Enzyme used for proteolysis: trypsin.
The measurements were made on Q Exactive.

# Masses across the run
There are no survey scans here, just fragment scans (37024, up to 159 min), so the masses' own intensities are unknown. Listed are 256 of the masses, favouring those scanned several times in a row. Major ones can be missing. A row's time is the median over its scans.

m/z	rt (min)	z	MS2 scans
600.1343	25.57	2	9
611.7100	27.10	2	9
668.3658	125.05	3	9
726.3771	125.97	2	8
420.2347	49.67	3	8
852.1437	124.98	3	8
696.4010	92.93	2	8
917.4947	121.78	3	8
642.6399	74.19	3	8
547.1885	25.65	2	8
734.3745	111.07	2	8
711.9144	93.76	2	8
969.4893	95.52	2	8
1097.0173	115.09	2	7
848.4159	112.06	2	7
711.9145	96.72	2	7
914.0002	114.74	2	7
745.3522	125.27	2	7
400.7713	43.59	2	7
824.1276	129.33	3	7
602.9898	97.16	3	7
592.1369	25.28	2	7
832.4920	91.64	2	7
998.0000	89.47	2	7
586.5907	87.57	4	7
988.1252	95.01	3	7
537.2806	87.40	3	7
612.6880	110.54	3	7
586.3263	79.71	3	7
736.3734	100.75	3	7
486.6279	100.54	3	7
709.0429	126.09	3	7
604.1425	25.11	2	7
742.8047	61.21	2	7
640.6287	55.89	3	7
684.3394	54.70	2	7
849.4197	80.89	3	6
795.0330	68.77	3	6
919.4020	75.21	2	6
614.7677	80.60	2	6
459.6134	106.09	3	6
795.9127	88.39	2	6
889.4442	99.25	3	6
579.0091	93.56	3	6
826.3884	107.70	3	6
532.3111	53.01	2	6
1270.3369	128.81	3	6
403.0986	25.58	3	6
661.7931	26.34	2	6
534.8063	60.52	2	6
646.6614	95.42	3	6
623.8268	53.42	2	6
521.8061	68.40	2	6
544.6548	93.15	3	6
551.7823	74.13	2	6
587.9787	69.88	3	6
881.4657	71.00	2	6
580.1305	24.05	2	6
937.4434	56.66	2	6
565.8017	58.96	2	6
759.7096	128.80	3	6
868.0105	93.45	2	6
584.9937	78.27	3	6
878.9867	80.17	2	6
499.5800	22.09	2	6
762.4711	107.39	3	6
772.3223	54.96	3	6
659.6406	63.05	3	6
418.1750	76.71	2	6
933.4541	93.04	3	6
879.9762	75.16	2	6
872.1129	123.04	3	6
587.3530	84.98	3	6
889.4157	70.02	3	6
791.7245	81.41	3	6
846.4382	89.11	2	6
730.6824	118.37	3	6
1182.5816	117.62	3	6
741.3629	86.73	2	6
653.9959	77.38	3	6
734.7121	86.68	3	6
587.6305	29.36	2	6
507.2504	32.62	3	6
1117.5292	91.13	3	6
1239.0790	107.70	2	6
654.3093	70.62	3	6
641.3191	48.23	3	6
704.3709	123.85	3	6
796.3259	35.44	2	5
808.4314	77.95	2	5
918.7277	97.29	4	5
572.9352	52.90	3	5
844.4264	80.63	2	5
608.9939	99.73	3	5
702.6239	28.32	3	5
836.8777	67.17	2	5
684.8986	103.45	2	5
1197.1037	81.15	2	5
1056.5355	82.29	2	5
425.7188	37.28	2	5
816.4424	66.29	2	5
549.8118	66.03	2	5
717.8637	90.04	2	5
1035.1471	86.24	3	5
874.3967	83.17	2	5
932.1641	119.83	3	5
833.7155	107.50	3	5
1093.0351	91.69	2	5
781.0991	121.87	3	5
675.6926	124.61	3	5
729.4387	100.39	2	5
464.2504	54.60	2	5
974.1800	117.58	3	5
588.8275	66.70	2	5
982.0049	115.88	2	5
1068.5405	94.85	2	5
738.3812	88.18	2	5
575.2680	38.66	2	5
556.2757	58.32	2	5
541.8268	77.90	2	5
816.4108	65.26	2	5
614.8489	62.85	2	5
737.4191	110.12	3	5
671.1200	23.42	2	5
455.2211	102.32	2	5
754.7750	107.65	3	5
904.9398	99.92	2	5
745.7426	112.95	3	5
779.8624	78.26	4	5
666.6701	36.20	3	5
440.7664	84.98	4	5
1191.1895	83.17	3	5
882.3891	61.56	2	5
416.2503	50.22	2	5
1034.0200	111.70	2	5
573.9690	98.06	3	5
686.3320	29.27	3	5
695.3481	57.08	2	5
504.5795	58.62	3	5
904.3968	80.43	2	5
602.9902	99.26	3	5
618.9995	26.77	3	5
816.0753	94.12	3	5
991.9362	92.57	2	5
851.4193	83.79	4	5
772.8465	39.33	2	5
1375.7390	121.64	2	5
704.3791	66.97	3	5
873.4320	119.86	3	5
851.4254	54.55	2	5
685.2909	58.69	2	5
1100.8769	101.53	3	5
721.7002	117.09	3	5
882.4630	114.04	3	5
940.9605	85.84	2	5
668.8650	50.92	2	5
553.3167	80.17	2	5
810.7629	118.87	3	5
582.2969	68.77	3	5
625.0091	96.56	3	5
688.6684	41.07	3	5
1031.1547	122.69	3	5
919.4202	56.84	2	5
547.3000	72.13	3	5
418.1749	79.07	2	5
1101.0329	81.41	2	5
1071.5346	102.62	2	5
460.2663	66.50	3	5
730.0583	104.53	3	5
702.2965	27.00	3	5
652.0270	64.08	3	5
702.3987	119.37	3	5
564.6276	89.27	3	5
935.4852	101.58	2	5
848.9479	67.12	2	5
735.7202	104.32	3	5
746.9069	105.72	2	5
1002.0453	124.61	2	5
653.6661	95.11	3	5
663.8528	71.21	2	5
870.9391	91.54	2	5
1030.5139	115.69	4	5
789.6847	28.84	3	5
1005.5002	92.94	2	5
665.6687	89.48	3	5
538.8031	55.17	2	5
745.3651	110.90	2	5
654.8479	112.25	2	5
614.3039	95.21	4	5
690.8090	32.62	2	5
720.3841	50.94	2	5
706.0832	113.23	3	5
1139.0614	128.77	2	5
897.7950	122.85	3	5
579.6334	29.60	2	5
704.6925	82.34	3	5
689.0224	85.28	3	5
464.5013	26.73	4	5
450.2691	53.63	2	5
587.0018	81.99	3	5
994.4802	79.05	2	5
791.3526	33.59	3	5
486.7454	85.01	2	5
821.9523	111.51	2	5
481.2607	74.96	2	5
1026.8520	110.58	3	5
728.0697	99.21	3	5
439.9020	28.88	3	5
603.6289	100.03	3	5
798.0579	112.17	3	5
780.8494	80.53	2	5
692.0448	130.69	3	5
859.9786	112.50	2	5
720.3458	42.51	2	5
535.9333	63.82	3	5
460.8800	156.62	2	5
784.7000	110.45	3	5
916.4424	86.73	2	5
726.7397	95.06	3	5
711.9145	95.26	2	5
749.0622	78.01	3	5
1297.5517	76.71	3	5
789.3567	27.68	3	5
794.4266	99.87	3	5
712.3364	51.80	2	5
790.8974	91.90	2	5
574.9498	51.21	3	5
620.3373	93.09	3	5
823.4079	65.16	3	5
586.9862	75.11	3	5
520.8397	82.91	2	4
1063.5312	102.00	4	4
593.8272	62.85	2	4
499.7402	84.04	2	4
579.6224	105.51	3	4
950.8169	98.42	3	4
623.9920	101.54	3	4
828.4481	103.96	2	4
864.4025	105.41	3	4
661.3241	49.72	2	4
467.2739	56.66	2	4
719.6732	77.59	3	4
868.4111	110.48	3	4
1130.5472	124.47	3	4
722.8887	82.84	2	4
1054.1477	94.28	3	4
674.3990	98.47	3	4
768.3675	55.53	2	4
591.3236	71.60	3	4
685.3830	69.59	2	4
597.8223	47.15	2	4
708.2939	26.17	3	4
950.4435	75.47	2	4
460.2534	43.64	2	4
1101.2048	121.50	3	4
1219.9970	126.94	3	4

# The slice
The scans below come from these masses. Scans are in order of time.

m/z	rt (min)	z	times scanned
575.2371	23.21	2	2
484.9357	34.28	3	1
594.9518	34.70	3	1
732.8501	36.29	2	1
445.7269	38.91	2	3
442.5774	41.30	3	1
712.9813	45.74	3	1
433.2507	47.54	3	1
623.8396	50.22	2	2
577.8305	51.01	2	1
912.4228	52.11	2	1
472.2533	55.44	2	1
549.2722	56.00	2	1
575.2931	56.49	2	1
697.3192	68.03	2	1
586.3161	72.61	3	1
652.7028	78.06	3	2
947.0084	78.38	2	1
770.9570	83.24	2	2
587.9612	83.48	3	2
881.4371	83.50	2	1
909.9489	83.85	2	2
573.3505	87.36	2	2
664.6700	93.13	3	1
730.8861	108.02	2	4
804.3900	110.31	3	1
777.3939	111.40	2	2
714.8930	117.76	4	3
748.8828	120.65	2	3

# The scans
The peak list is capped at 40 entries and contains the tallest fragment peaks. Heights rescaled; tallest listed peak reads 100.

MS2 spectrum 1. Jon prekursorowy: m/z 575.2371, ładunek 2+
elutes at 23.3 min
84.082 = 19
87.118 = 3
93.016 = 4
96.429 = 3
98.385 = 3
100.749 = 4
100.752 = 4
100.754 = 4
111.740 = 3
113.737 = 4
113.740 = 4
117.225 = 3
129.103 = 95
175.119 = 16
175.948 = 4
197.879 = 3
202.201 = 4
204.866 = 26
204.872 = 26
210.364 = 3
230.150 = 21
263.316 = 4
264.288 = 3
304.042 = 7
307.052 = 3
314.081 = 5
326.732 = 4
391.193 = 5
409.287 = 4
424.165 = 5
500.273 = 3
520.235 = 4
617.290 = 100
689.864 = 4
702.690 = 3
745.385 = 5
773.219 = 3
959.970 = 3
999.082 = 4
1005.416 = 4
Ions assigned:
- 617.290: y5
- 175.119: y1
- 391.193: y3
- 520.235: y4
Top candidate: (ac)-MAAC(cam)GPETDR
ID confidence: 50%

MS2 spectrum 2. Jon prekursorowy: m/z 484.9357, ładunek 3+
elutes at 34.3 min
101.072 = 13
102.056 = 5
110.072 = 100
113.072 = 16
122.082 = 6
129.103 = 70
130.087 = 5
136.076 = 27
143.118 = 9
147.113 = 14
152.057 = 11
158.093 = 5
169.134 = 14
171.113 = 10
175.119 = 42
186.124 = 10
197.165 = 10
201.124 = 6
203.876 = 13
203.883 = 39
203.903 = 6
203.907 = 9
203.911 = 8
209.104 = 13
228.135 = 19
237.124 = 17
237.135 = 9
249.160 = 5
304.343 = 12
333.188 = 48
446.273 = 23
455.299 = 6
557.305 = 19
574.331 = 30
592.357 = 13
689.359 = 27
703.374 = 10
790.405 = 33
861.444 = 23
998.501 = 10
Ions assigned:
- 110.072: imm(H)
- 333.188: y3
- 175.119: y1
- 790.405: y7
- 574.331: y5
- 689.359: y6
- 446.273: y4
- 861.444: y8
- 228.135: int. LN
- 557.305: y5-NH3
- 209.104: int. HA
- 101.072: imm(Q)
- 592.357: b5
- 998.501: y9
- 237.135: int. VH
- 455.299: b4
- 201.124: int. IS
- 158.093: y1-NH3
Top candidate: KLNVHATDQISAR
ID confidence: 99%

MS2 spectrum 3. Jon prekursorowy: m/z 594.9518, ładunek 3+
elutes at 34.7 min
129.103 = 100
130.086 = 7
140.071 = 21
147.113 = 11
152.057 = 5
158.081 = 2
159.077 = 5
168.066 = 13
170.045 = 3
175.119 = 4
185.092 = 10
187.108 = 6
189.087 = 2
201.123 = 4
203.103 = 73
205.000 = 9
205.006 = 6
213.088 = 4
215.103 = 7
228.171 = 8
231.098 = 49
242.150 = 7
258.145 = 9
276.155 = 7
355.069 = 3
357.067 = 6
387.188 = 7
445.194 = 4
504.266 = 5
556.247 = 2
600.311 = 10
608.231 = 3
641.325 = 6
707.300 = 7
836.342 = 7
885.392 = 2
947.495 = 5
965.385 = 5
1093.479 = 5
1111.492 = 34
Ions assigned:
- 129.103: y1-H2O
- 203.103: y3 2+
- 231.098: b2
- 1111.492: y9
- 147.113: y1
- 258.145: y2-H2O
- 228.171: int. VK
- 387.188: y3-H2O
- 215.103: int. VD
- 707.300: int. PEEN(deam)HV
- 130.086: y1-NH3
- 276.155: y2
- 641.325: y5
- 187.108: int. VD-CO
- 1093.479: y9-H2O
- 504.266: y4
- 213.088: b2-H2O
- 445.194: b4
- 608.231: int. PEEN(deam)H
- 885.392: y7
- 556.247: y9 2+
Top candidate: TEVDVKPEEN(deam)HVEEK
ID confidence: 95%

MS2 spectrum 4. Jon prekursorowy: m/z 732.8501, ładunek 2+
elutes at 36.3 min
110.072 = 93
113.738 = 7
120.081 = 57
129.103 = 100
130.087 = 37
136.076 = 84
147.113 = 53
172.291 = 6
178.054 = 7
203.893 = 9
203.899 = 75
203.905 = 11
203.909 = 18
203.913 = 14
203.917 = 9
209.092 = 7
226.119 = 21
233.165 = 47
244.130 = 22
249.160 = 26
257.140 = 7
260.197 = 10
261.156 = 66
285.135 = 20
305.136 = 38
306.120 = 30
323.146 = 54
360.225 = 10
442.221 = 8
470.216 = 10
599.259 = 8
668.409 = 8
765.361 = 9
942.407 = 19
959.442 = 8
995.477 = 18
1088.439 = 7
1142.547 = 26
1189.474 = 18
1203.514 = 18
Ions assigned:
- 129.103: y1-H2O
- 110.072: imm(H)
- 136.076: imm(Y)
- 261.156: y2
- 120.081: imm(F)
- 323.146: b3
- 147.113: y1
- 305.136: b3-H2O
- 130.087: y1-NH3
- 306.120: b3-NH3
- 1142.547: y9
- 244.130: y2-NH3
- 285.135: int. HF
- 942.407: b8
- 995.477: y8
- 470.216: b4
- 360.225: y3
- 599.259: b5
- 442.221: a4
- 257.140: int. HF-CO
- 1088.439: b9-NH3
Top candidate: ANHFETQNYVNK
ID confidence: 99%

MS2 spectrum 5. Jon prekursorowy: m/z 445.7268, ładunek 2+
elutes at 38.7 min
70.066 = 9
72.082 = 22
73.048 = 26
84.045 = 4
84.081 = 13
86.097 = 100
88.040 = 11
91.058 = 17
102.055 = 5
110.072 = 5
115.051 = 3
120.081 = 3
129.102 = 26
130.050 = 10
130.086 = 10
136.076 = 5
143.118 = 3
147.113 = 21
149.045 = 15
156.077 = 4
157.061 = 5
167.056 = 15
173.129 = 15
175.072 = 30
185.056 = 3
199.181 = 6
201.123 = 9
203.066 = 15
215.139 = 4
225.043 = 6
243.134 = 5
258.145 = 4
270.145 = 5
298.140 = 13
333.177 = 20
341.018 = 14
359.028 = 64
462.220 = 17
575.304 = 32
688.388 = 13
Ions assigned:
- 86.097: imm(L/I)
- 575.304: y5
- 175.072: a2
- 129.102: y1-H2O
- 147.113: y1
- 333.177: y3
- 462.220: y4
- 173.129: int. SL-CO
- 203.066: b2
- 298.140: b3-H2O
- 84.081: imm(K-NH3)
- 688.388: y6
- 88.040: a1
- 130.086: y1-NH3
- 201.123: int. SL
- 102.055: imm(E)
- 243.134: int. LE
- 215.139: int. LE-CO
- 258.145: y2-H2O
- 84.045: imm(E-H2O)
- 185.056: b2-H2O
Top candidate: DSLLEGEK
ID confidence: 99%

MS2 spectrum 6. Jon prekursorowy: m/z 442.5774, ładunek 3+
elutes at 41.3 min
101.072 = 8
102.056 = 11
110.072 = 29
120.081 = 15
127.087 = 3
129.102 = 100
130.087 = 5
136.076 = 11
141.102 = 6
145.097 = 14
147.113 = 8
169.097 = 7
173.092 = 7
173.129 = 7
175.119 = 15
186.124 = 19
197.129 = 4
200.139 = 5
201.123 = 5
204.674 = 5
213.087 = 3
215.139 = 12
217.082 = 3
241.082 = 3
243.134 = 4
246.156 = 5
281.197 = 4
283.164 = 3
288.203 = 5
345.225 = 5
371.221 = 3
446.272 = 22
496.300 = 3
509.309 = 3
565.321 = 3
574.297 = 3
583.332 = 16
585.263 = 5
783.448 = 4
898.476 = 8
Ions assigned:
- 110.072: imm(H)
- 446.272: y4
- 186.124: b2
- 583.332: y5
- 175.119: y1
- 102.056: imm(E)
- 898.476: y8
- 169.097: b2-NH3
- 141.102: b3-H2O 2+
- 345.225: y3
- 246.156: y2
- 281.197: b3-H2O
- 783.448: y7
- 565.321: y5-H2O
- 283.164: y5-H2O 2+
Top candidate: GKLEDSLHTVAR
ID confidence: 99%

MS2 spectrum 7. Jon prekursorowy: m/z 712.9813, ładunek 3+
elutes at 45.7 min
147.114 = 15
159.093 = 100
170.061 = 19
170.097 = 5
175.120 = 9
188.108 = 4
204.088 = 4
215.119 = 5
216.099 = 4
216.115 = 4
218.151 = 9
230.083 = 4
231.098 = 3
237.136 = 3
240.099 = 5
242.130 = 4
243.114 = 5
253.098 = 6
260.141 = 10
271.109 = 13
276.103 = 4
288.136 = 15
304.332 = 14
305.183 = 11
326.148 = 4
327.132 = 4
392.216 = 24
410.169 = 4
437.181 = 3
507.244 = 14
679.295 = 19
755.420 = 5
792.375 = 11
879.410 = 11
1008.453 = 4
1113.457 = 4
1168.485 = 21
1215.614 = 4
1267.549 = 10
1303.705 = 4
Ions assigned:
- 159.093: imm(W)
- 392.216: y4
- 1168.485: y11
- 679.295: y7
- 147.114: y1
- 288.136: b2
- 507.244: y5
- 792.375: y8
- 879.410: y9
- 305.183: y3
- 260.141: a2
- 1267.549: y12
- 218.151: y2
- 326.148: int. STH
- 1008.453: y10
- 237.136: int. HV
Top candidate: WTQESTHVC(cam)ESLGDDSSAK
ID confidence: 90%

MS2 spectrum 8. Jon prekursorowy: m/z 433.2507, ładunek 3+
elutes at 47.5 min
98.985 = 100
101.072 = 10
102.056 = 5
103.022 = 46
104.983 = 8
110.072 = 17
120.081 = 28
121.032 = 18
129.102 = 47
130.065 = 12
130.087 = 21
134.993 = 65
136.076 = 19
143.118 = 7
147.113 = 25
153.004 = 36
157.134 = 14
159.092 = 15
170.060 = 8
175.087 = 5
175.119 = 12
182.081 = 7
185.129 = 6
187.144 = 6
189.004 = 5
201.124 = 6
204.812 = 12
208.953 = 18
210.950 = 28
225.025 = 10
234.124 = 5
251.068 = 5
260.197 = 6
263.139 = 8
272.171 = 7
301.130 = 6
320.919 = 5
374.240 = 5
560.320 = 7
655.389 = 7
Ions assigned:
- 129.102: y1-H2O
- 147.113: y1
- 130.087: y1-NH3
- 159.092: imm(W)
- 101.072: imm(Q)
- 560.320: y4
- 260.197: y2
- 374.240: y3
Top candidate: DKRPLQWNIK
ID confidence: 90%

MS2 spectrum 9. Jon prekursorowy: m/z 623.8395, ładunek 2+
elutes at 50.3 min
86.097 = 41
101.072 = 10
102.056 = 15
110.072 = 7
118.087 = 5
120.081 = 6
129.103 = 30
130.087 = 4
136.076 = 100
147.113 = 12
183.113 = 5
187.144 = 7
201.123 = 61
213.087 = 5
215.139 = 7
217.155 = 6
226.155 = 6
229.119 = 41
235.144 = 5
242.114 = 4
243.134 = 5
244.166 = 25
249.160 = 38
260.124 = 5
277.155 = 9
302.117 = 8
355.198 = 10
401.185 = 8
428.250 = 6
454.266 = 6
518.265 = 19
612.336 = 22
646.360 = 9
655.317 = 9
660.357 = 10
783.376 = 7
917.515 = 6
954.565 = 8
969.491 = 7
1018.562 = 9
Ions assigned:
- 201.123: a2
- 86.097: imm(L/I)
- 229.119: b2
- 518.265: y5
- 102.056: imm(E)
- 646.360: y6
- 1018.562: y10
- 302.117: int. P(ox)GM
- 401.185: int. P(ox)GMV
- 917.515: y9
- 217.155: y2
- 260.124: int. TGT
- 118.087: y1
- 242.114: int. TGT-H2O
Top candidate: VETGTLKP(ox)GMVV
ID confidence: 55%
Competing matches: VETGTLKPGM(ox)VV [45%]
The peaks do not settle the modification site.

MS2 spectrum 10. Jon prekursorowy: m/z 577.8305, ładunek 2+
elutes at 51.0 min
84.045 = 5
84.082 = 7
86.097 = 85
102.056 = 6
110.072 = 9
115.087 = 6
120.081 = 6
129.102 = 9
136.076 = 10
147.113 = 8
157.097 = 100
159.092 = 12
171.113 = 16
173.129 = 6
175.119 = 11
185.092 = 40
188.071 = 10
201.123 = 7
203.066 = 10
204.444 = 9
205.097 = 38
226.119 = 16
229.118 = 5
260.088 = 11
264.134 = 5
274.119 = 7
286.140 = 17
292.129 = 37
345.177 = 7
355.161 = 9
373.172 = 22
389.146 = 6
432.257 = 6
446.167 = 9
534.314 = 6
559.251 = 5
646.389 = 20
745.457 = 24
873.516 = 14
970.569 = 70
Ions assigned:
- 157.097: a2
- 86.097: imm(L/I)
- 970.569: y9
- 185.092: b2
- 745.457: y7
- 646.389: y6
- 226.119: int. PQ
- 873.516: y8
- 175.119: y1
- 201.123: int. VT
- 534.314: y10 2+
- 173.129: int. VT-CO
- 432.257: y4
- 84.045: imm(Q-NH3)
- 264.134: b3-H2O
Top candidate: SPPQVTITGVR
ID confidence: 99%

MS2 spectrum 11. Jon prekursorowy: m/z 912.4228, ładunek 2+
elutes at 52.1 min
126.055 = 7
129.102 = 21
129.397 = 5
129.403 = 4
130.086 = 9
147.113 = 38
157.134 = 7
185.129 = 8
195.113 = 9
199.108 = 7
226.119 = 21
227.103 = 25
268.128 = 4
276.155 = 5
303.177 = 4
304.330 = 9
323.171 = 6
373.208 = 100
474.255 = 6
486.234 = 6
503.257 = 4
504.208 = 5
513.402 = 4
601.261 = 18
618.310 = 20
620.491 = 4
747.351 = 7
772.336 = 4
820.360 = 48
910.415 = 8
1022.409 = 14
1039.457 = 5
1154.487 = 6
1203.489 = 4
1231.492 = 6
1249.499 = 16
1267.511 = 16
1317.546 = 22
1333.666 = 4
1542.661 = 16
Ions assigned:
- 373.208: y3
- 820.360: y14 2+
- 147.113: y1
- 227.103: int. PE
- 1317.546: y11
- 129.102: y1-H2O
- 226.119: int. PQ
- 618.310: y6
- 601.261: int. PPQYD
- 1542.661: y13
- 195.113: int. PP
- 130.086: y1-NH3
- 910.415: y8
- 185.129: b2
- 747.351: y7
- 157.134: a2
- 199.108: int. TP
- 323.171: int. PPQ
- 1154.487: y10
- 474.255: y4
- 486.234: int. PPQY
- 276.155: y2
- 504.208: int. PQYD
- 1039.457: y9
Top candidate: LAPPQYDEYEGSTPEK
ID confidence: 99%

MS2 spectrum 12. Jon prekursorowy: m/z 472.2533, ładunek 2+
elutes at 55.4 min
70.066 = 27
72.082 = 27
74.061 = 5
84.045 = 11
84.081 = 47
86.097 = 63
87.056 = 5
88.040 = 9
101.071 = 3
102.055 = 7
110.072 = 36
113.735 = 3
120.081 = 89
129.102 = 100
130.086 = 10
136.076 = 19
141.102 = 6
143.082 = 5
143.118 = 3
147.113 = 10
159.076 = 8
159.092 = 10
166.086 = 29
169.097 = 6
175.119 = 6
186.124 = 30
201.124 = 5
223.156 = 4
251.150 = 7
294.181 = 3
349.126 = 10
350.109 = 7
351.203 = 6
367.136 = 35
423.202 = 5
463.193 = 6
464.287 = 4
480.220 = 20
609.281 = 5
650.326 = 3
Ions assigned:
- 120.081: imm(F)
- 86.097: imm(L/I)
- 84.081: imm(K-NH3)
- 110.072: imm(H)
- 367.136: b3
- 186.124: int. GK
- 166.086: y1
- 480.220: b4
- 349.126: b3-H2O
- 88.040: a1
- 350.109: b3-NH3
- 251.150: int. HL
- 463.193: b4-NH3
- 351.203: y3
- 87.056: imm(N)
- 464.287: y4
- 223.156: int. HL-CO
- 650.326: b6
- 294.181: y2
Top candidate: DNHLLGKF
ID confidence: 99%

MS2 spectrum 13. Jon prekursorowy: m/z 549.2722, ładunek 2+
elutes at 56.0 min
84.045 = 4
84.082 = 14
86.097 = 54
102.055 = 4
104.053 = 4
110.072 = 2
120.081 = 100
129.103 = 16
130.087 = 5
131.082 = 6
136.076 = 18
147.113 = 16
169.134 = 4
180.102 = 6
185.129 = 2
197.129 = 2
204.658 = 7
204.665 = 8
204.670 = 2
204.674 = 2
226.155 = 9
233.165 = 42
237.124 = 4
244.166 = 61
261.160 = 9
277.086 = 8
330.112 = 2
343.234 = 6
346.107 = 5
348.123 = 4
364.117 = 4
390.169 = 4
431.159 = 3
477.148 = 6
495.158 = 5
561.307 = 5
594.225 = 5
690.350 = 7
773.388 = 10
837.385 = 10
Ions assigned:
- 120.081: imm(F)
- 244.166: y2
- 86.097: imm(L/I)
- 233.165: a2
- 129.103: y1-H2O
- 147.113: y1
- 84.082: imm(K-NH3)
- 837.385: y7
- 773.388: y7-CH4SO
- 226.155: y2-H2O
- 261.160: b2
- 277.086: int. M(ox)E
- 690.350: y6
- 343.234: y3
- 495.158: int. M(ox)ESM
- 346.107: int. M(ox)ES-H2O
- 130.087: y1-NH3
- 561.307: y5
- 364.117: int. M(ox)ES
- 102.055: imm(E)
- 169.134: int. VP-CO
- 84.045: imm(E-H2O)
- 348.123: int. ESM
- 390.169: int. LM(ox)E
- 104.053: imm(M)
- 197.129: int. VP
- 330.112: int. ESM-H2O
Top candidate: FLM(ox)ESMVPK
ID confidence: 99%

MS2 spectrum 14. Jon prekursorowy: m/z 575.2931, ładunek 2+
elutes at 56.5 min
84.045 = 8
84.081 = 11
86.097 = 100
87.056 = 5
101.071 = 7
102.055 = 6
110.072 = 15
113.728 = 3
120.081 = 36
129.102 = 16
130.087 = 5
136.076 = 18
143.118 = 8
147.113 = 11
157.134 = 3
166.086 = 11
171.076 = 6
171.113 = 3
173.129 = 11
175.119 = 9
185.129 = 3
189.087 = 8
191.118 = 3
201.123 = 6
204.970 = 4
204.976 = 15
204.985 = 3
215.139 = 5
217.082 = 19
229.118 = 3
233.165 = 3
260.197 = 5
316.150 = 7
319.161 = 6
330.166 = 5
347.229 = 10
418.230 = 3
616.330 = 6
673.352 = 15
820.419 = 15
Ions assigned:
- 86.097: imm(L/I)
- 120.081: imm(F)
- 217.082: b2
- 129.102: y1-H2O
- 673.352: y7
- 820.419: y8
- 173.129: int. TV-CO
- 147.113: y1
- 84.081: imm(K-NH3)
- 189.087: a2
- 319.161: y3
- 201.123: int. TV
- 616.330: y6
- 130.087: y1-NH3
- 330.166: b3
- 418.230: y4
- 229.118: int. DI
Top candidate: TDIFGPTVGDK
ID confidence: 99%

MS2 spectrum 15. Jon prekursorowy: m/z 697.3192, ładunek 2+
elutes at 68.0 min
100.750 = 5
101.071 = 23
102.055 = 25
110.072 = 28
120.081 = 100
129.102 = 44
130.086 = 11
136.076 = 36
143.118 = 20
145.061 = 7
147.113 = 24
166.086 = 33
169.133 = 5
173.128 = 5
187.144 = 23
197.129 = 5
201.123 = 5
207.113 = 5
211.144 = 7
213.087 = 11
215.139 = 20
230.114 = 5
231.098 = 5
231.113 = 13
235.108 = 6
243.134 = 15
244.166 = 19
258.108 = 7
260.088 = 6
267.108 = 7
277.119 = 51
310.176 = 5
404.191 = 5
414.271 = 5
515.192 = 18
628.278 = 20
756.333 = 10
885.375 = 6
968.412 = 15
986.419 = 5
Ions assigned:
- 120.081: imm(F)
- 277.119: y2-H2O
- 166.086: y1
- 110.072: imm(H)
- 102.055: imm(E)
- 187.144: int. TL-CO
- 101.071: imm(Q)
- 215.139: int. TL
- 628.278: b5
- 515.192: b4
- 968.412: b8-H2O
- 243.134: int. EI
- 213.087: int. ET-H2O
- 756.333: b6
- 267.108: int. HE
- 258.108: int. QE
- 885.375: b7
- 231.098: int. ET
- 197.129: int. TL-H2O
- 230.114: int. QE-CO
- 986.419: b8
Top candidate: TM(ox)HEIQETLEF
ID confidence: 99%

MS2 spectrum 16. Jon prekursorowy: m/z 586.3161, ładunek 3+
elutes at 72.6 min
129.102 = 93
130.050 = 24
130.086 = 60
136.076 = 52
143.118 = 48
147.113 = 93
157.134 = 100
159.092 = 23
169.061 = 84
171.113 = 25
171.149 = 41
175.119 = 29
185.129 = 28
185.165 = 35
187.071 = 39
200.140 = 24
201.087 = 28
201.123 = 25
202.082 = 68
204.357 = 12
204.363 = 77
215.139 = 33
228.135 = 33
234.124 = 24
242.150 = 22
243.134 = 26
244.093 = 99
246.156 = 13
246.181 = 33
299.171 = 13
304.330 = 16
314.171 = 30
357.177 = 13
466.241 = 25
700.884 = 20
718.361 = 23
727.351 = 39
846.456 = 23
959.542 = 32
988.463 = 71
Ions assigned:
- 244.093: b3
- 129.102: y1-H2O
- 147.113: y1
- 169.061: b2-H2O
- 130.086: y1-NH3
- 187.071: b2
- 228.135: int. GGI
- 246.181: y2
- 959.542: y8
- 314.171: int. IEA
- 130.050: b1
- 718.361: y6
- 846.456: y7
- 700.884: y12 2+
- 357.177: b4
Top candidate: (ac)-SGGIEALQLKEEDVVK
ID confidence: 99%

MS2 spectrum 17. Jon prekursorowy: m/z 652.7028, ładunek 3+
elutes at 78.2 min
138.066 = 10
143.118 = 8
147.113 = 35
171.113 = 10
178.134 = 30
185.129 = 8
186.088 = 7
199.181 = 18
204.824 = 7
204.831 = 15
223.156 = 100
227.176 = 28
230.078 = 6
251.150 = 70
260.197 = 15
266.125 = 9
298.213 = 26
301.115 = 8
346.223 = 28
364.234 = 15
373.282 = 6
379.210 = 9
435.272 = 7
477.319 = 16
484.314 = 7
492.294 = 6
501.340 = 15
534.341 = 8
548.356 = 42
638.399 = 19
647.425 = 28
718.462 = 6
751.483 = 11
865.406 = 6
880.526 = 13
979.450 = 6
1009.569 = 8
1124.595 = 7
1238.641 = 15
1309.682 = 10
Ions assigned:
- 223.156: a2
- 251.150: b2
- 548.356: b5
- 147.113: y1
- 227.176: int. IL
- 346.223: b3-H2O
- 647.425: b6
- 298.213: int. LLA
- 638.399: y5
- 199.181: int. IL-CO
- 477.319: b4
- 364.234: b3
- 1238.641: y10
- 260.197: y2
- 501.340: y4
- 880.526: y7
- 751.483: y6
- 1309.682: y11
- 171.113: int. AV
- 379.210: int. LHQ
- 266.125: int. HQ
- 143.118: int. AV-CO
- 301.115: int. AND
- 185.129: int. LA
- 1009.569: y8
- 484.314: y4-NH3
- 186.088: int. AN
- 1124.595: y9
- 718.462: b7
- 373.282: y3
- 492.294: int. LHQL
- 230.078: int. ND
Top candidate: HILLAVANDEELHQLLK
ID confidence: 99%

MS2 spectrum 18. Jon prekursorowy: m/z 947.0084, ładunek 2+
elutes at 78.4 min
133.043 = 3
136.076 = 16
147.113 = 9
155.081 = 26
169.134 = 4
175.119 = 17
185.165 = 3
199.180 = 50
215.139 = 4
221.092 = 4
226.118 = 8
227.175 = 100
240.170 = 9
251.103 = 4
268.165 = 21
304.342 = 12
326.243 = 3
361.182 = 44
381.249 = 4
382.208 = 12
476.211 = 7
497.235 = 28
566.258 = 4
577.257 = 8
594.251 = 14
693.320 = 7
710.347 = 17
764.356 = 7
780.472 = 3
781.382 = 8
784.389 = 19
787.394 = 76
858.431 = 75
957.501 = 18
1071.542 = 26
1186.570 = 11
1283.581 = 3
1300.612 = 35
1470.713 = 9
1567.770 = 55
Ions assigned:
- 227.175: b2
- 787.394: y7
- 858.431: y8
- 1567.770: y15
- 199.180: a2
- 361.182: y3
- 1300.612: y12
- 497.235: int. PGIND
- 1071.542: y10
- 155.081: int. PG
- 268.165: int. PGI
- 784.389: y15 2+
- 957.501: y9
- 175.119: y1
- 382.208: int. PGIN
- 1186.570: y11
- 1470.713: y14
- 577.257: y5
- 476.211: y4
- 381.249: int. VAPL
- 215.139: int. LT
- 1283.581: y12-NH3
- 326.243: b3
Top candidate: ILVPGINDNVAPLTDGER
ID confidence: 99%

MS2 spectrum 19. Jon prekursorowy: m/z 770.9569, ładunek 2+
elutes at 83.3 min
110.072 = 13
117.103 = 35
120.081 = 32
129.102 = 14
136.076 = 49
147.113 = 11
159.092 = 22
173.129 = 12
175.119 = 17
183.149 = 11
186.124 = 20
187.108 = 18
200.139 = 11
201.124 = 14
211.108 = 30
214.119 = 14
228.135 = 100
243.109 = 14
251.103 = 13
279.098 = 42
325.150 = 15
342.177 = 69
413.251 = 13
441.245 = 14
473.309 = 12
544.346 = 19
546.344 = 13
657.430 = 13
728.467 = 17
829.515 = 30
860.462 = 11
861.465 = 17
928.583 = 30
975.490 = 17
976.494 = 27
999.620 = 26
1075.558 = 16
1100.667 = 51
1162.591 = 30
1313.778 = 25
Ions assigned:
- 228.135: b2
- 342.177: b3
- 1100.667: y11
- 211.108: b2-NH3
- 928.583: y9
- 829.515: y8
- 999.620: y10
- 1313.778: y13
- 186.124: int. NV-CO
- 544.346: y5
- 728.467: y7
- 325.150: b3-NH3
- 129.102: y1-H2O
- 441.245: b4
- 201.124: int. VT
- 243.109: int. QN
- 214.119: int. NV
- 413.251: a4
- 657.430: y6
- 473.309: y4
- 173.129: int. VT-CO
- 200.139: a2
- 147.113: y1
Top candidate: VQNVTAVTAIANIVK
ID confidence: 99%

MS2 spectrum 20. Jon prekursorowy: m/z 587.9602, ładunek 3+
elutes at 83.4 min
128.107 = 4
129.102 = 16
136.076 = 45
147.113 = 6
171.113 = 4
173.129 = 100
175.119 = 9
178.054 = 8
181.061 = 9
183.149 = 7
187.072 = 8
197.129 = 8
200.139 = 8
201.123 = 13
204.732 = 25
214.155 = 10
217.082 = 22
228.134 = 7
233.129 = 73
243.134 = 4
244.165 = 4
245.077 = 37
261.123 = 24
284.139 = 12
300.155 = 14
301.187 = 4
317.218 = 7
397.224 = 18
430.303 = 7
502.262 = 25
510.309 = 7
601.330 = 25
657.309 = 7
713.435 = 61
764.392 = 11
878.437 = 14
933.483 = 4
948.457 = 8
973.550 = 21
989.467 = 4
Ions assigned:
- 136.076: imm(Y)
- 245.077: b2
- 502.262: y5
- 601.330: y6
- 217.082: a2
- 129.102: y1-H2O
- 878.437: y8
- 300.155: int. LEG
- 764.392: y7
- 657.309: b6
- 147.113: y1
- 989.467: y9-NH3
- 244.165: y2
- 301.187: y3
Top candidate: DELEGLVQNYVSNGPK
ID confidence: 99%

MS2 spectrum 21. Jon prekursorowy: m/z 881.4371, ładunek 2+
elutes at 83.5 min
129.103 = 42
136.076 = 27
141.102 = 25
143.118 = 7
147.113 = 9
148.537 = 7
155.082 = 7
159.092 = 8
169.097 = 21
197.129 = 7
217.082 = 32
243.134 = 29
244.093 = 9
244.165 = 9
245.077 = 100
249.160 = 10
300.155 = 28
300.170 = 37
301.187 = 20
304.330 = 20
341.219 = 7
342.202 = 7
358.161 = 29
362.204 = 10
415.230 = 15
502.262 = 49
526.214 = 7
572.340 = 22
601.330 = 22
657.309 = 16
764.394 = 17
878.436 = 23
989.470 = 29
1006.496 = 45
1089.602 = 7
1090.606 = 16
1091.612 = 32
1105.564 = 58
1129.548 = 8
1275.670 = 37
The same neutral mass as scan 20, at another charge and at about the same time. Shared peaks include that scan's b6, y1, y2, y3, y5, y6, y7 and y8.
Ions assigned:
- 245.077: b2
- 1105.564: y10
- 502.262: y5
- 1006.496: y9
- 129.103: y1-H2O
- 1275.670: y12
- 217.082: a2
- 358.161: b3
- 989.470: y9-NH3
- 243.134: int. EL
- 300.155: int. LEG
- 136.076: imm(Y)
- 878.436: y8
- 601.330: y6
- 301.187: y3
- 764.394: y7
- 657.309: b6
- 415.230: y4
- 147.113: y1
- 244.165: y2
- 341.219: int. LVQ
- 526.214: b5-H2O
- 155.082: int. GP
Top candidate: DELEGLVQNYVSNGPK
ID confidence: 99%

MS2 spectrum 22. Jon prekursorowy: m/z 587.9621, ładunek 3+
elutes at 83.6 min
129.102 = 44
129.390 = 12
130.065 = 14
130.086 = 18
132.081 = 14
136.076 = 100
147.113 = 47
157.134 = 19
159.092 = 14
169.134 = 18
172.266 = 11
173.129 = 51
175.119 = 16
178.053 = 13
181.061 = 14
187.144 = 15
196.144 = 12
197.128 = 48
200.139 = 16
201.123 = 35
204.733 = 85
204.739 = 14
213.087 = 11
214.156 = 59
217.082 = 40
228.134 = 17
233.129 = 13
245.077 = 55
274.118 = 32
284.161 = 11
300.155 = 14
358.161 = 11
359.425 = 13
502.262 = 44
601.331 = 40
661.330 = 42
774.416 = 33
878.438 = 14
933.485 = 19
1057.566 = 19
Same neutral mass as scan 21, at another charge and at about the same time. Shared peaks include that scan's b2, b3, y1, y5, y6 and y8.
Ions assigned:
- 136.076: imm(Y)
- 245.077: b2
- 147.113: y1
- 502.262: y5
- 129.102: y1-H2O
- 217.082: a2
- 601.331: y6
- 130.086: y1-NH3
- 300.155: int. LEG
- 878.438: y8
- 358.161: b3
- 284.161: y3-NH3
Top candidate: DELEGLVQNYVSNGPK
ID confidence: 90%

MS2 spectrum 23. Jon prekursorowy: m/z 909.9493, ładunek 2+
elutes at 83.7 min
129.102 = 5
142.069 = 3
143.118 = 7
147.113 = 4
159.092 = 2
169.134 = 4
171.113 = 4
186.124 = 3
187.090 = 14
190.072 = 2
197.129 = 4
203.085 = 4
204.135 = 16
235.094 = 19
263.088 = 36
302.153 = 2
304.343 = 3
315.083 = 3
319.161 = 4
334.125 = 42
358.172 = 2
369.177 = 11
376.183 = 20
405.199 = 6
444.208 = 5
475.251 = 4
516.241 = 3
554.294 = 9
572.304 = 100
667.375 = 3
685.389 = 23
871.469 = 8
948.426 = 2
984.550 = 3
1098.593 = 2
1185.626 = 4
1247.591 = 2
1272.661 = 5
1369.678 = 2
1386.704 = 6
Ions assigned:
- 572.304: y6
- 334.125: b3
- 263.088: b2
- 685.389: y7
- 376.183: y4
- 235.094: a2
- 204.135: y2
- 369.177: int. PVGD
- 554.294: y6-H2O
- 871.469: y8
- 143.118: int. AV-CO
- 1386.704: y13
- 129.102: y1-H2O
- 1272.661: y12
- 475.251: y5
- 197.129: int. PV
- 203.085: int. MA
- 147.113: y1
- 319.161: y3
- 169.134: int. PV-CO
- 171.113: int. AV
- 1185.626: y11
- 984.550: y9
- 186.124: y2-H2O
- 667.375: y7-H2O
- 948.426: b9
- 1098.593: y10
- 1369.678: y13-NH3
- 302.153: int. MAV
- 1247.591: b11
- 358.172: y4-H2O
- 159.092: imm(W)
Top candidate: MMAVNSSNLWLPVGDGK
ID confidence: 99%

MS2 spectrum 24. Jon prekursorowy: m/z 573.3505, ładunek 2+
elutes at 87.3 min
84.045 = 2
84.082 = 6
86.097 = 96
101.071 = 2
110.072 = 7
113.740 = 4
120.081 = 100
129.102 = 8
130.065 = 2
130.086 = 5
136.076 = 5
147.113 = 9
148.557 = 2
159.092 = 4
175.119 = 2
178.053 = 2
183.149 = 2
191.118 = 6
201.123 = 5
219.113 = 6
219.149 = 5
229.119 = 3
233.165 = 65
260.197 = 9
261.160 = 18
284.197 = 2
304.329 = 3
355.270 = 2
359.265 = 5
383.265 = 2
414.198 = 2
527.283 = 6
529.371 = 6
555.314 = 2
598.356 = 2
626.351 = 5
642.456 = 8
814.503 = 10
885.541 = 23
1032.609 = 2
Ions assigned:
- 120.081: imm(F)
- 86.097: imm(L/I)
- 233.165: a2
- 885.541: y9
- 261.160: b2
- 814.503: y8
- 260.197: y2
- 147.113: y1
- 129.102: y1-H2O
- 642.456: y6
- 191.118: int. FA-CO
- 219.113: int. FA
- 529.371: y5
- 84.082: imm(K-NH3)
- 359.265: y3
- 130.086: y1-NH3
- 201.123: int. DL-CO
- 229.119: int. DL
- 1032.609: y10
- 383.265: int. LGLV
- 284.197: int. LGL
Top candidate: LFAGDLGLVLK
ID confidence: 99%

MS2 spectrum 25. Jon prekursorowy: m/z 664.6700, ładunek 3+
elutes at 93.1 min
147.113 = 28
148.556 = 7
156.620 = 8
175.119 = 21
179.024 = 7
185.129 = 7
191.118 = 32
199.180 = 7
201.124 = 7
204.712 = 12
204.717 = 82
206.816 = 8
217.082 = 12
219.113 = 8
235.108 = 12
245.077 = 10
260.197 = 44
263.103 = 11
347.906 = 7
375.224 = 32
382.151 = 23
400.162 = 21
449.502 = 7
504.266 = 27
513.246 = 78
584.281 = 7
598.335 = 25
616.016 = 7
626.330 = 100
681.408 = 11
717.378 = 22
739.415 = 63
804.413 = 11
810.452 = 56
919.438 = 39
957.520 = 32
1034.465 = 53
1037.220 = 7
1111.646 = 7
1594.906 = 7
Ions assigned:
- 626.330: b5
- 513.246: b4
- 739.415: b6
- 810.452: b7
- 1034.465: y9
- 260.197: y2
- 919.438: y8
- 191.118: int. AF-CO
- 957.520: b8
- 375.224: y3
- 147.113: y1
- 504.266: y4
- 598.335: a5
- 382.151: b3-H2O
- 717.378: y6
- 400.162: b3
- 235.108: int. FD-CO
- 217.082: int. ED-CO
- 263.103: int. FD
- 804.413: y7
- 245.077: int. ED
- 219.113: int. AF
- 185.129: int. LA
Top candidate: HFDLILAFDDSNVEDLK as its M+1 isotope
ID confidence: 90%

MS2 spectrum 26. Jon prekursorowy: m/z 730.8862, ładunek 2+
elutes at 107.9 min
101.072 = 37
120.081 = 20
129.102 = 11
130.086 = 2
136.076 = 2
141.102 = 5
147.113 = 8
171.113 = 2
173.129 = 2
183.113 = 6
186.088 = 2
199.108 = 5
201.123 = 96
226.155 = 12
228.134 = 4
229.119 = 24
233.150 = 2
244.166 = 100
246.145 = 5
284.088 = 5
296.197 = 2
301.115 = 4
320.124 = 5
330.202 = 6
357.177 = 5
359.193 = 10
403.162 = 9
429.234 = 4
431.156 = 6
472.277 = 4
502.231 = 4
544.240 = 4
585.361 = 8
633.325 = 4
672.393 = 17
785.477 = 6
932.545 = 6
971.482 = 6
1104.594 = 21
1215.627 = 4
Ions assigned:
- 244.166: y2
- 201.123: a2
- 101.072: imm(Q)
- 229.119: b2
- 1104.594: y10
- 120.081: imm(F)
- 672.393: y6
- 226.155: y2-H2O
- 129.102: y1-H2O
- 359.193: y3
- 585.361: y5
- 147.113: y1
- 932.545: y8
- 971.482: b9-H2O
- 785.477: y7
- 357.177: b3
- 320.124: int. GDF
- 301.115: int. QGD
- 429.234: int. SLLD
- 1215.627: y11-NH3
- 472.277: y4
- 186.088: int. QG
- 130.086: y1-NH3
Top candidate: DLQGDFLSLLDPK
ID confidence: 99%

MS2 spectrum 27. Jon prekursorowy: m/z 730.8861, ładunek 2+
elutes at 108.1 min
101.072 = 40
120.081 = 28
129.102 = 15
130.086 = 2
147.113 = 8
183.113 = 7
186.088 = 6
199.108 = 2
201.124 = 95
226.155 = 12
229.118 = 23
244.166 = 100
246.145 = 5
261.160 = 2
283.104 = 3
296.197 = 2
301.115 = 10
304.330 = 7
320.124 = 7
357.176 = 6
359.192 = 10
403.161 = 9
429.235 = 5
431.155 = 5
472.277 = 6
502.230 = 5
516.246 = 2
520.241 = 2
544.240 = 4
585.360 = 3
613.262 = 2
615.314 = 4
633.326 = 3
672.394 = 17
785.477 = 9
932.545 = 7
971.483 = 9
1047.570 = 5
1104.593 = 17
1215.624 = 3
Same precursor as scan 26 and at about the same time. Shared peaks include that scan's y2, y3, y4, y5, y6, y7, y8 and y10.
Ions assigned:
- 244.166: y2
- 201.124: a2
- 101.072: imm(Q)
- 120.081: imm(F)
- 229.118: b2
- 672.394: y6
- 1104.593: y10
- 129.102: y1-H2O
- 226.155: y2-H2O
- 359.192: y3
- 301.115: int. QGD
- 785.477: y7
- 971.483: b9-H2O
- 147.113: y1
- 320.124: int. GDF
- 932.545: y8
- 357.176: b3
- 472.277: y4
- 186.088: int. QG
- 1047.570: y9
- 429.235: int. SLLD
- 1215.624: y11-NH3
- 585.360: y5
- 261.160: int. FL
- 130.086: y1-NH3
Top candidate: DLQGDFLSLLDPK
ID confidence: 99%

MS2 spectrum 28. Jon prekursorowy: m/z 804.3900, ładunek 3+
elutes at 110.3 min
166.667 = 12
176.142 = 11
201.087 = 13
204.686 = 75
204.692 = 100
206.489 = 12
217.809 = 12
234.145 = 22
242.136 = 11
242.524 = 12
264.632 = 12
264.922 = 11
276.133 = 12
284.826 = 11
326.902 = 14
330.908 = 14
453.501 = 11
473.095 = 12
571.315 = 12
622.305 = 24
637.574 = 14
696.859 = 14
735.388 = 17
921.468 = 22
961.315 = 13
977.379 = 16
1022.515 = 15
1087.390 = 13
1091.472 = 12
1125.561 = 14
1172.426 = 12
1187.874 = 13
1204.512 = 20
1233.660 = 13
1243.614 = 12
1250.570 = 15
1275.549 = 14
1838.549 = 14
Ions assigned:
- 622.305: y6
- 921.468: y8
- 234.145: y2
- 1204.512: b10
- 735.388: y7
- 977.379: b8
- 1022.515: y9
- 1275.549: b11
Top candidate: MVSFHEDMINALTWLTSAESK as its M+1 isotope
ID confidence: 90%

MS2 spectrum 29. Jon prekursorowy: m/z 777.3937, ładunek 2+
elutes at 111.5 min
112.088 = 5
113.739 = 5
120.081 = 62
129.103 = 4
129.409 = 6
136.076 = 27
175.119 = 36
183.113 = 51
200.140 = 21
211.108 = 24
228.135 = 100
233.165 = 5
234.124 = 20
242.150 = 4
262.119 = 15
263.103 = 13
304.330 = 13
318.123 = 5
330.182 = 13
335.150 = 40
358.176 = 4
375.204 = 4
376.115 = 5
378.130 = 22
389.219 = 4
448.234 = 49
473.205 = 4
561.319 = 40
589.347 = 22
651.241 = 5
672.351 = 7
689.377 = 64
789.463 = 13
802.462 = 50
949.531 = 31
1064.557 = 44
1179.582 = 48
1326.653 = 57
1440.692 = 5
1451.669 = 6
Ions assigned:
- 228.135: b2
- 689.377: y5
- 120.081: imm(F)
- 1326.653: y10
- 802.462: y6
- 448.234: y3
- 1179.582: y9
- 1064.557: y8
- 561.319: y4
- 335.150: y2
- 175.119: y1
- 949.531: y7
- 211.108: b2-NH3
- 378.130: int. FDD
- 200.140: a2
- 234.124: int. NF-CO
- 262.119: int. NF
- 263.103: int. FD
- 672.351: y5-NH3
- 318.123: y2-NH3
- 112.088: imm(R-NH3)
- 1440.692: y11
- 473.205: b4-NH3
- 242.150: int. LQ
- 375.204: b3
- 358.176: b3-NH3
- 389.219: int. FLQ
Top candidate: LNFDDFLQIIC(cam)R
ID confidence: 99%

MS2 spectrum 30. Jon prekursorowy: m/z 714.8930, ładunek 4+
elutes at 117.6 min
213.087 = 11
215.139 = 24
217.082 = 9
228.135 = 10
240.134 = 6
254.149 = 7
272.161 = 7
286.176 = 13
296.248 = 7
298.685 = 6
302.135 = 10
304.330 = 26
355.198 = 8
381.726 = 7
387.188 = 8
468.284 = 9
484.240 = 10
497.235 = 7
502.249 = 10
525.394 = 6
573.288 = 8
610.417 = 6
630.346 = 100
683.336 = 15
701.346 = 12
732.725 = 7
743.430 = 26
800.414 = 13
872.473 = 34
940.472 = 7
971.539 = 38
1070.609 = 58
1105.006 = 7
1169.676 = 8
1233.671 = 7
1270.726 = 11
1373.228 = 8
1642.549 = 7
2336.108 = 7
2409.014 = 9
Ions assigned:
- 630.346: y5
- 1070.609: y9
- 971.539: y8
- 872.473: y7
- 743.430: y6
- 215.139: int. IT
- 683.336: b8-H2O
- 286.176: b3
- 800.414: b9
- 701.346: b8
- 1270.726: y11
- 302.135: int. TAE
- 502.249: b5
- 228.135: int. AGV
- 484.240: b5-H2O
- 468.284: int. EIPK
- 217.082: int. TD
- 1169.676: y10
- 355.198: int. PKE
- 573.288: b6
- 387.188: y3-H2O
- 940.472: b11-H2O
- 254.149: int. ASL-H2O
- 272.161: int. ASL
Top candidate: TAITDAAGVASLLTTAETVVVEIPKEEK
ID confidence: 90%

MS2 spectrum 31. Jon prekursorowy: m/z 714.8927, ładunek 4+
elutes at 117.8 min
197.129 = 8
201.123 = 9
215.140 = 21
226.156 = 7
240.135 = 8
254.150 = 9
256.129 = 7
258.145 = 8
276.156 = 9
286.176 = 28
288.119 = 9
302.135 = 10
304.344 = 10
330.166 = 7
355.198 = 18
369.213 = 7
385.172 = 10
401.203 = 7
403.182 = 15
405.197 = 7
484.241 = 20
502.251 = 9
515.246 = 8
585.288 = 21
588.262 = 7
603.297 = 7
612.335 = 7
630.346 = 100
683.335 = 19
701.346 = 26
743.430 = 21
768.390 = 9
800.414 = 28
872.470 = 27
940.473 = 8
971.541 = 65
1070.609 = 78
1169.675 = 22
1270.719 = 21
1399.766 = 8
Same precursor as scan 30 and at about the same time. Shared peaks include that scan's b9, y5, y6, y7, y8, y9, y10 and y11.
Ions assigned:
- 630.346: y5
- 1070.609: y9
- 971.541: y8
- 800.414: b9
- 286.176: b3
- 872.470: y7
- 701.346: b8
- 1169.675: y10
- 1270.719: y11
- 215.140: int. IT
- 743.430: y6
- 484.241: b5-H2O
- 683.335: b8-H2O
- 355.198: int. PKE
- 403.182: int. TTAE
- 302.135: int. TAE
- 288.119: int. TDA
- 502.251: b5
- 201.123: int. SL
- 276.156: y2
- 1399.766: y12
- 258.145: y2-H2O
- 940.473: b11-H2O
- 197.129: int. IT-H2O
- 330.166: int. ITD
- 405.197: y3
- 612.335: y5-H2O
- 401.203: int. AITD
- 226.156: int. PK
- 369.213: b4-H2O
Top candidate: TAITDAAGVASLLTTAETVVVEIPKEEK
ID confidence: 98%

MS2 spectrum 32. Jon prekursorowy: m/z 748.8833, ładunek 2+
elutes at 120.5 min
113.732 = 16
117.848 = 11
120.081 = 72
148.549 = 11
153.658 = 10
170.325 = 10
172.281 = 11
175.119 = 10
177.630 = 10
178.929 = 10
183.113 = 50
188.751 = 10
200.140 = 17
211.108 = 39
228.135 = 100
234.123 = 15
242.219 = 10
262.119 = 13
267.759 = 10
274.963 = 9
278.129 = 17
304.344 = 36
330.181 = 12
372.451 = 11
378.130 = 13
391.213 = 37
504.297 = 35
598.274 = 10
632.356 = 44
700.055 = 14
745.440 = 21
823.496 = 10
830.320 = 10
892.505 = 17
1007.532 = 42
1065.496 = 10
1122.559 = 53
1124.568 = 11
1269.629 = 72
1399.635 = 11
Relative to scan 29, this peptide measures about 57.02 Da lighter. Shared peaks include that scan's b2 and y1. Shifted by that mass: scan 29's y2 to 278.129, y3 to 391.213, y4 to 504.297, y5 to 632.356, y6 to 745.440.
Ions assigned:
- 228.135: b2
- 120.081: imm(F)
- 1269.629: y10
- 1122.559: y9
- 632.356: y5
- 1007.532: y8
- 211.108: b2-NH3
- 391.213: y3
- 504.297: y4
- 745.440: y6
- 278.129: y2
- 892.505: y7
- 200.140: a2
- 234.123: int. NF-CO
- 262.119: int. NF
- 378.130: int. FDD
- 175.119: y1
Top candidate: LNFDDFLQIICR
ID confidence: 99%

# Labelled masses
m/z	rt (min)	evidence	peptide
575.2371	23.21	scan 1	(ac)-MAAC(cam)GPETDR (uncertain)
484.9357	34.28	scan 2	KLNVHATDQISAR
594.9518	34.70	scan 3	TEVDVKPEEN(deam)HVEEK
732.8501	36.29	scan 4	ANHFETQNYVNK
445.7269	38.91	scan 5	DSLLEGEK
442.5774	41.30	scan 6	GKLEDSLHTVAR
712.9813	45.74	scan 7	WTQESTHVC(cam)ESLGDDSSAK
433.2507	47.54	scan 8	DKRPLQWNIK
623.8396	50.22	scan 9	VETGTLKP(ox)GMVV (site uncertain)
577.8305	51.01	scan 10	SPPQVTITGVR
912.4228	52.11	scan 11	LAPPQYDEYEGSTPEK
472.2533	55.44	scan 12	DNHLLGKF
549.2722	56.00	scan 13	FLM(ox)ESMVPK
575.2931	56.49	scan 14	TDIFGPTVGDK
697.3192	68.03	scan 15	TM(ox)HEIQETLEF
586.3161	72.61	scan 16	(ac)-SGGIEALQLKEEDVVK
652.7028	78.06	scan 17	HILLAVANDEELHQLLK
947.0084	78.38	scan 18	ILVPGINDNVAPLTDGER
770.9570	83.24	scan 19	VQNVTAVTAIANIVK
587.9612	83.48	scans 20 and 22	DELEGLVQNYVSNGPK
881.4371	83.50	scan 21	DELEGLVQNYVSNGPK
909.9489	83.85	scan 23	MMAVNSSNLWLPVGDGK
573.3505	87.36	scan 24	LFAGDLGLVLK
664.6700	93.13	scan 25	HFDLILAFDDSNVEDLK as its M+1 isotope
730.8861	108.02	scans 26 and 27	DLQGDFLSLLDPK
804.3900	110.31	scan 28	MVSFHEDMINALTWLTSAESK as its M+1 isotope
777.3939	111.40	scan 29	LNFDDFLQIIC(cam)R
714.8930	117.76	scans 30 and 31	TAITDAAGVASLLTTAETVVVEIPKEEK
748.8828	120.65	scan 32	LNFDDFLQIICR